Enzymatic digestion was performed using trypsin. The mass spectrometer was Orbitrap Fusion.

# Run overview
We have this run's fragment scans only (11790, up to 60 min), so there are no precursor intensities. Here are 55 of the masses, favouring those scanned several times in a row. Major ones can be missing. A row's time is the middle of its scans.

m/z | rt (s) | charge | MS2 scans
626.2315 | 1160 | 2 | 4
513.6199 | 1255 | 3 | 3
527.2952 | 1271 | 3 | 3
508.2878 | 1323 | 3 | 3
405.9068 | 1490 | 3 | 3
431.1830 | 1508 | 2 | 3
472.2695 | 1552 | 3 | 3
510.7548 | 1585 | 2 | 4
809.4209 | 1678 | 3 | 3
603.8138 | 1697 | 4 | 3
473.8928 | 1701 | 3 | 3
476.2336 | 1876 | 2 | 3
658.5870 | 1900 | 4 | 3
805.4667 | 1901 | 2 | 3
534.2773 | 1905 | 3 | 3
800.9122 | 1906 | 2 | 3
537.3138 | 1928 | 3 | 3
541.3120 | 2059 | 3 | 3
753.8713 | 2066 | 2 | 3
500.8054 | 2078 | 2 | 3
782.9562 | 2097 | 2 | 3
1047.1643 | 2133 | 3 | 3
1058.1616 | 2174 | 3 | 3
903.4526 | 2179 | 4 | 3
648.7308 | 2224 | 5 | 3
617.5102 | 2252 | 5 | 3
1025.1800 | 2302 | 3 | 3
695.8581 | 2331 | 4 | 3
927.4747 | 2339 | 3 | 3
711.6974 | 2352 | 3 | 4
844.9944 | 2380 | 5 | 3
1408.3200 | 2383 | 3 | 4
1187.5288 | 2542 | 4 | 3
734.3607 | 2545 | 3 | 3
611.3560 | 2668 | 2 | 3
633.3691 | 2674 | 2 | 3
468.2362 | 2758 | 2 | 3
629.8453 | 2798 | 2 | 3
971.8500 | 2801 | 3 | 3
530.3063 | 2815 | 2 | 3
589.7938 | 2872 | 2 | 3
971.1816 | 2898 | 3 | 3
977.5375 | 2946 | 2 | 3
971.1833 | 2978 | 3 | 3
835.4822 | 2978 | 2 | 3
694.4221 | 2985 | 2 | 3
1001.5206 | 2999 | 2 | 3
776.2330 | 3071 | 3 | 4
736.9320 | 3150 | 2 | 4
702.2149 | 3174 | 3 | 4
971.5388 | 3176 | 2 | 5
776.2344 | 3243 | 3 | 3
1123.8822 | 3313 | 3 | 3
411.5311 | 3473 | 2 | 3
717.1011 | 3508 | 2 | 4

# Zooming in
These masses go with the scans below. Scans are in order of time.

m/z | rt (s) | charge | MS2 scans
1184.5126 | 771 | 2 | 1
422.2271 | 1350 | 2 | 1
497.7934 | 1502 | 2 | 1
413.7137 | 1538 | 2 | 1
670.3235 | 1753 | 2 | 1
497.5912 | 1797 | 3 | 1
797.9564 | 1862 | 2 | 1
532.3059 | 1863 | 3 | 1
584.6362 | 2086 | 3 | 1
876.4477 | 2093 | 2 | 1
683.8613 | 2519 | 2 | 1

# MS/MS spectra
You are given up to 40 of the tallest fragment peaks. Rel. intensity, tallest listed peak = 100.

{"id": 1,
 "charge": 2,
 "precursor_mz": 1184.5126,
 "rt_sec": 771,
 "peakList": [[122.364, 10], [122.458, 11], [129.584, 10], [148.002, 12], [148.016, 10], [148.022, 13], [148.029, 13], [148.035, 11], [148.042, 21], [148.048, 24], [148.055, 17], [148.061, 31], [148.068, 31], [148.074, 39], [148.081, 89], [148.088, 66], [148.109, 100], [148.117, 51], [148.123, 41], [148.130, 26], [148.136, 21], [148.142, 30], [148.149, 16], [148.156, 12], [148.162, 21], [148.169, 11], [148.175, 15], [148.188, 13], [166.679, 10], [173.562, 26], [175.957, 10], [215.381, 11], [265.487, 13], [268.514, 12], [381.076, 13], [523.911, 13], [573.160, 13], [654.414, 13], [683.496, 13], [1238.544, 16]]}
Peak annotations: no assignments
Putative peptide: unknown

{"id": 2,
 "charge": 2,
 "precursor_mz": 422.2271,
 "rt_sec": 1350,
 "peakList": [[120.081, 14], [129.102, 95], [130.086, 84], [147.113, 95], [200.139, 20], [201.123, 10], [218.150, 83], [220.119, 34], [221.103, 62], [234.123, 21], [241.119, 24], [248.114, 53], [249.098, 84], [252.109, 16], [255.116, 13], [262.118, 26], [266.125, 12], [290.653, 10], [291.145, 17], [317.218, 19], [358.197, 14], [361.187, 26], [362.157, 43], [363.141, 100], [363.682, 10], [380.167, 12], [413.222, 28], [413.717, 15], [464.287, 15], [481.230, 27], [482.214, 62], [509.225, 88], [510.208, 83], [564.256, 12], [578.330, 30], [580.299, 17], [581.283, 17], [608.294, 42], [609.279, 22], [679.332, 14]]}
Peak annotations:
120.081 → immonium F
129.102 → y1-H2O
130.086 → y1-NH3
147.113 → y1
200.139 → y2-H2O
201.123 → y2-NH3
218.150 → y2
234.123 → int NF-CO
248.114 → b2-H2O
249.098 → b2-NH3
252.109 → int HN
255.116 → b4-H2O^2
262.118 → int NF
266.125 → b2
317.218 → y3
358.197 → y6^2
361.187 → int NFV
362.157 → b3-H2O
363.141 → b3-NH3
380.167 → b3
413.222 → p-H2O^2
413.717 → p-NH3^2
464.287 → y4
509.225 → b4-H2O
510.208 → b4-NH3
578.330 → y5
608.294 → b5-H2O
609.279 → b5-NH3
679.332 → b6-H2O
Putative peptide: QHNFVAK
Reliability: 0.99

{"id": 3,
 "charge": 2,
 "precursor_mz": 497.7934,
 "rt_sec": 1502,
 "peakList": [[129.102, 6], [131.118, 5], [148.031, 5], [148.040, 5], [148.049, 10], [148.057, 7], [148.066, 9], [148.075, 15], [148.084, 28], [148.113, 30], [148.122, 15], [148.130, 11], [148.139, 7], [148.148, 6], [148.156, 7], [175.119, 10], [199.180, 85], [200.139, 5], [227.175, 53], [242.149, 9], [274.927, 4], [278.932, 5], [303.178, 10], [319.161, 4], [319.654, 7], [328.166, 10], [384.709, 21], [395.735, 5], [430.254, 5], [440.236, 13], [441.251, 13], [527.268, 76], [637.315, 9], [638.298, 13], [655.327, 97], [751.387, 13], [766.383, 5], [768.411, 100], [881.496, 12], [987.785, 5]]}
Peak annotations:
175.119 → y1
199.180 → a2
227.175 → b2
242.149 → int IQ
303.178 → y2
319.161 → y5-H2O^2
319.654 → y5-NH3^2
328.166 → y5^2
384.709 → y6^2
440.236 → y3
441.251 → y7^2
527.268 → y4
637.315 → y5-H2O
638.298 → y5-NH3
655.327 → y5
751.387 → y6-NH3
768.411 → y6
881.496 → y7
Putative peptide: LLIQSHQR
Reliability: 0.99

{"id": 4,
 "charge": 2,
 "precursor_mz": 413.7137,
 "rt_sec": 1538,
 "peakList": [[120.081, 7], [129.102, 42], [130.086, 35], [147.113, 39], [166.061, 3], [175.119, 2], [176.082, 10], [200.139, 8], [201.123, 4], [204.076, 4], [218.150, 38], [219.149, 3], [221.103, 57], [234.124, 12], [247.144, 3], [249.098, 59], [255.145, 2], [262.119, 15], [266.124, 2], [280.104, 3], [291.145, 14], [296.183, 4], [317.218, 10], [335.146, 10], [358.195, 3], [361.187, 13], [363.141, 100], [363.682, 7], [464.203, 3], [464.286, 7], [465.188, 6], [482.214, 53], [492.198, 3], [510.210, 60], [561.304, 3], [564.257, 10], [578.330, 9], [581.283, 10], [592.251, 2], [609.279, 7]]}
Against scan 2, this peptide measures about 17.03 Da lighter. Recurring here: scan 2's y1, y2, y3, y4, y5 and y6^2. Moved by the same mass: scan 2's b2 to 249.098, b3 to 363.141.
Peak annotations:
120.081 → immonium F
129.102 → y1-H2O
130.086 → y1-NH3
147.113 → y1
200.139 → y2-H2O
201.123 → y2-NH3
218.150 → y2
219.149 → int FV-CO
221.103 → a2
234.124 → int NF-CO
247.144 → int FV
249.098 → b2
262.119 → int NF
317.218 → y3
335.146 → a3
358.195 → y6^2
361.187 → int NFV
363.141 → b3
464.286 → y4
482.214 → a4
492.198 → b4-H2O
510.210 → b4
561.304 → y5-NH3
578.330 → y5
581.283 → a5
592.251 → b5-NH3
609.279 → b5
Putative peptide: [Gln->pyro-Glu]-QHNFVAK
Reliability: 0.99

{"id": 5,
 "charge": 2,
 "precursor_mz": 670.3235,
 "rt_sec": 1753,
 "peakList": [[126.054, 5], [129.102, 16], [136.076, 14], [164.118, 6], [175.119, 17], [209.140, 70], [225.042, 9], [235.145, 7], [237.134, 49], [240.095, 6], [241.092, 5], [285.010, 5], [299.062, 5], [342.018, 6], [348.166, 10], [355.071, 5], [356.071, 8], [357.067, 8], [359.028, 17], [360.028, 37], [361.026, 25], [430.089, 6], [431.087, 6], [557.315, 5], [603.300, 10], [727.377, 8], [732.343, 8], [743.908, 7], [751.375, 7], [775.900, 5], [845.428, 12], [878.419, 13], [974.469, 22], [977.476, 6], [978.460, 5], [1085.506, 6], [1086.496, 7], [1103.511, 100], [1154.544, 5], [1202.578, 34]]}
Peak annotations:
175.119 → y1
209.140 → a2
237.134 → b2
348.166 → b3-H2O
603.300 → y4
732.343 → y5
845.428 → y6
974.469 → y7
1085.506 → y8-H2O
1103.511 → y8
1202.578 → y9
Putative peptide: HVEELENQWR
Reliability: 0.99

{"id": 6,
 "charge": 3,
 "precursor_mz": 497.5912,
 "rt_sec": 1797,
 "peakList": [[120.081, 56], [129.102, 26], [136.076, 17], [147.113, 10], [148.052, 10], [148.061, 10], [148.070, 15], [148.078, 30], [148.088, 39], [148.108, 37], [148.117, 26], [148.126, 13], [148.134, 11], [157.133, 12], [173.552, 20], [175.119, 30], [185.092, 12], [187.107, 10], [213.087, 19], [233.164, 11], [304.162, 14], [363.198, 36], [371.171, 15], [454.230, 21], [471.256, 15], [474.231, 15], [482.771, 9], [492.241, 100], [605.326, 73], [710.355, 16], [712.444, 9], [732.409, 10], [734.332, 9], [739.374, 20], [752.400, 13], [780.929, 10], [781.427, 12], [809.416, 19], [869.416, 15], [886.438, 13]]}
Peak annotations:
120.081 → immonium F
175.119 → y1
363.198 → y3
454.230 → b4-NH3
471.256 → b4
474.231 → y4-H2O
492.241 → y4
605.326 → y5
739.374 → b7
752.400 → y6
809.416 → y7
869.416 → b8-NH3
886.438 → b8
Putative peptide: KLDNPNGFIETSR
Reliability: 0.99

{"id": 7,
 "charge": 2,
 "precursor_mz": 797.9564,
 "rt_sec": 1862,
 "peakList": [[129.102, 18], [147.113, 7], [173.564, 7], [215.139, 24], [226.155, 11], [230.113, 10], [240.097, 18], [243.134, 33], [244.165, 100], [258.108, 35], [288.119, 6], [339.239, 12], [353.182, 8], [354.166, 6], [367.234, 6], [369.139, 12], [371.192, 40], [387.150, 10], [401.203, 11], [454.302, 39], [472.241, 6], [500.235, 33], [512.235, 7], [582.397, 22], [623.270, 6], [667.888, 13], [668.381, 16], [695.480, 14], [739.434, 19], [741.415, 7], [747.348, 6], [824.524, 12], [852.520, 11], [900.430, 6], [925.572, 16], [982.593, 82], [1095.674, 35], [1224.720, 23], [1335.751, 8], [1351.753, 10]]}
Peak annotations:
129.102 → y1-H2O
147.113 → y1
215.139 → a2
226.155 → y2-H2O
230.113 → int EQ-CO
240.097 → int EQ-H2O
243.134 → b2
244.165 → y2
258.108 → int EQ
288.119 → int GTE
339.239 → y3-H2O
353.182 → b3-H2O
354.166 → b3-NH3
369.139 → int EQE-H2O
371.192 → b3
387.150 → int EQE
401.203 → int ELGT
454.302 → y4
472.241 → a4
500.235 → b4
582.397 → y5
667.888 → y12-H2O^2
668.381 → y12-NH3^2
695.480 → y6
741.415 → y13^2
824.524 → y7
900.430 → b8
925.572 → y8
982.593 → y9
1095.674 → y10
1224.720 → y11
1335.751 → y12-NH3
1351.753 → b12
Putative peptide: IEQELGTEIKPIPK
Reliability: 0.99

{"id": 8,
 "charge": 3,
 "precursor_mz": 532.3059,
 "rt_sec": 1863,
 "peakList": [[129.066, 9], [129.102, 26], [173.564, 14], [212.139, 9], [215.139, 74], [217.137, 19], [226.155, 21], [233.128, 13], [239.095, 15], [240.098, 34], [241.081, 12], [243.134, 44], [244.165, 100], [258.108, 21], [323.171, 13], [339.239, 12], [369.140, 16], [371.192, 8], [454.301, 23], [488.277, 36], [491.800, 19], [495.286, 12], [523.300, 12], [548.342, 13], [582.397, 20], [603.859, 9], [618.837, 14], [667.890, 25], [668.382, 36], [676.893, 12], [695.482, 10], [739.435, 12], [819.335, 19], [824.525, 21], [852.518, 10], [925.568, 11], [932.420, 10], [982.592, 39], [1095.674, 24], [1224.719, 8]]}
The same neutral mass as scan 7, at another charge and at about the same time. Shared peaks include scan 7's y4, y5, y6, y7, y8, y9, y10 and y11.
Peak annotations:
129.102 → y1-H2O
215.139 → a2
226.155 → y2-H2O
240.098 → int EQ-H2O
243.134 → b2
244.165 → y2
258.108 → int EQ
339.239 → y3-H2O
371.192 → b3
454.301 → y4
491.800 → y9^2
548.342 → y10^2
582.397 → y5
603.859 → y11-H2O^2
667.890 → y12-H2O^2
668.382 → y12-NH3^2
676.893 → y12^2
695.482 → y6
824.525 → y7
925.568 → y8
982.592 → y9
1095.674 → y10
1224.719 → y11
Putative peptide: IEQELGTEIKPIPK
Reliability: 0.99

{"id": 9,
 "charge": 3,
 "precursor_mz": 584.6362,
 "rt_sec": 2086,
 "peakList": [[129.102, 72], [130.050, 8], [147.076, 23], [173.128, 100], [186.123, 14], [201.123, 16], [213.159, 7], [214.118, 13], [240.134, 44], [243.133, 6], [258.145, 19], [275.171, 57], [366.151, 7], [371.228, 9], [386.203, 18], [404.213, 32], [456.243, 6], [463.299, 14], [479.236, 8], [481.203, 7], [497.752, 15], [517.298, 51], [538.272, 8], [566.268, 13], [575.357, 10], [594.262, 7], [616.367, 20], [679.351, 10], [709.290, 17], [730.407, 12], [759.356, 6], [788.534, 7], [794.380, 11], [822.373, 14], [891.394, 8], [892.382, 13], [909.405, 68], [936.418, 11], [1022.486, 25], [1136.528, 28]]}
Peak annotations:
130.050 → y1-NH3
147.076 → y1
173.128 → a2
186.123 → int NV-CO
201.123 → b2
213.159 → int VL
214.118 → int NV
243.133 → int LE
258.145 → y2-NH3
275.171 → y2
366.151 → int NNH
371.228 → int LEK
386.203 → y3-H2O
404.213 → y3
456.243 → int NVLE
479.236 → int LNNH
481.203 → int HLDD
517.298 → y4
538.272 → a5
566.268 → b5
616.367 → y5
679.351 → b6
730.407 → y6
794.380 → b7
891.394 → b8-H2O
892.382 → b8-NH3
909.405 → b8
1022.486 → b9
1136.528 → b10
Putative peptide: SLNNHLDDLNVLEKQ
Reliability: 0.99

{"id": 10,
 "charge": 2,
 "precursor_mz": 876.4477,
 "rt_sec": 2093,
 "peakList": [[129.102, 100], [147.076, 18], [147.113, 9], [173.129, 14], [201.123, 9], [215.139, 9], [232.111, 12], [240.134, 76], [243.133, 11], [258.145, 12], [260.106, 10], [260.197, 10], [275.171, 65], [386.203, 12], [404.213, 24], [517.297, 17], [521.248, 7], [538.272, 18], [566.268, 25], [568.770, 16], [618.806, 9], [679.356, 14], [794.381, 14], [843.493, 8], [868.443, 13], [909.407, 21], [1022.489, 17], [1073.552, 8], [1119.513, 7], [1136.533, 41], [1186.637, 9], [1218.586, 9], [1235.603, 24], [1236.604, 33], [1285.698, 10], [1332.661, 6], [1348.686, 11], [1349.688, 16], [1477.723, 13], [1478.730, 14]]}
Same neutral mass as scan 9, at another charge and at about the same time. Shared peaks include that scan's b7, b8, b9, b10, y1, y2, y3 and y4.
Peak annotations:
147.076 → y1
173.129 → a2
201.123 → b2
215.139 → int LE-CO
243.133 → int LE
258.145 → y2-NH3
275.171 → y2
386.203 → y3-H2O
404.213 → y3
517.297 → y4
538.272 → a5
566.268 → b5
568.770 → b10^2
679.356 → b6
794.381 → b7
843.493 → y7
909.407 → b8
1022.489 → b9
1073.552 → y9
1119.513 → b10-NH3
1136.533 → b10
1186.637 → y10
1235.603 → b11
1236.604 → b11 M+1
1348.686 → b12
1349.688 → b12 M+1
1477.723 → b13
1478.730 → b13 M+1
Putative peptide: SLNNHLDDLNVLEKQ
Reliability: 0.99

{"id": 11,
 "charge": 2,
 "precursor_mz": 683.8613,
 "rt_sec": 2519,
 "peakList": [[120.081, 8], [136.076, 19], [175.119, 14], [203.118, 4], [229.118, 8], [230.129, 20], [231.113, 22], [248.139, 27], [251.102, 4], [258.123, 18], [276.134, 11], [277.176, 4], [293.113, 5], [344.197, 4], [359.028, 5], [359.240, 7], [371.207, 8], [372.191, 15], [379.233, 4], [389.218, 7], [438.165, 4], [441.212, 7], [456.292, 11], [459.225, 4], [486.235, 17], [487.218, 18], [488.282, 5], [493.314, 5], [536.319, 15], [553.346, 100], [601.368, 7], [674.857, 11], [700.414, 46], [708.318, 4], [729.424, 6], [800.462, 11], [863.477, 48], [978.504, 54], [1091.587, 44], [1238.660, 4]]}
Peak annotations:
120.081 → immonium F
136.076 → immonium Y
175.119 → y1
229.118 → int LD
248.139 → a2
258.123 → b2-H2O
276.134 → b2
277.176 → y5^2
359.240 → y3
371.207 → b3-H2O
372.191 → b3-NH3
379.233 → int PPAI
389.218 → b3
456.292 → y4
486.235 → b4-H2O
487.218 → b4-NH3
536.319 → y5-NH3
553.346 → y5
674.857 → p-H2O^2
700.414 → y6
863.477 → y7
978.504 → y8
1091.587 → y9
1238.660 → y10
Putative peptide: QFLDYFPPAIR
Reliability: 0.99

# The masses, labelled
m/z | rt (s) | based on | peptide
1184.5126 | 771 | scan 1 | unknown
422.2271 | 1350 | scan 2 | QHNFVAK
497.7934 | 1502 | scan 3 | LLIQSHQR
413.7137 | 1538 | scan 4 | [Gln->pyro-Glu]-QHNFVAK
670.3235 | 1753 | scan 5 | HVEELENQWR
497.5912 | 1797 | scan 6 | KLDNPNGFIETSR
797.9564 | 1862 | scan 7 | IEQELGTEIKPIPK
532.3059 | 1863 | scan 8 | IEQELGTEIKPIPK
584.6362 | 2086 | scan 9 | SLNNHLDDLNVLEKQ
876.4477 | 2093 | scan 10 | SLNNHLDDLNVLEKQ
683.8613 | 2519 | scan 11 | QFLDYFPPAIR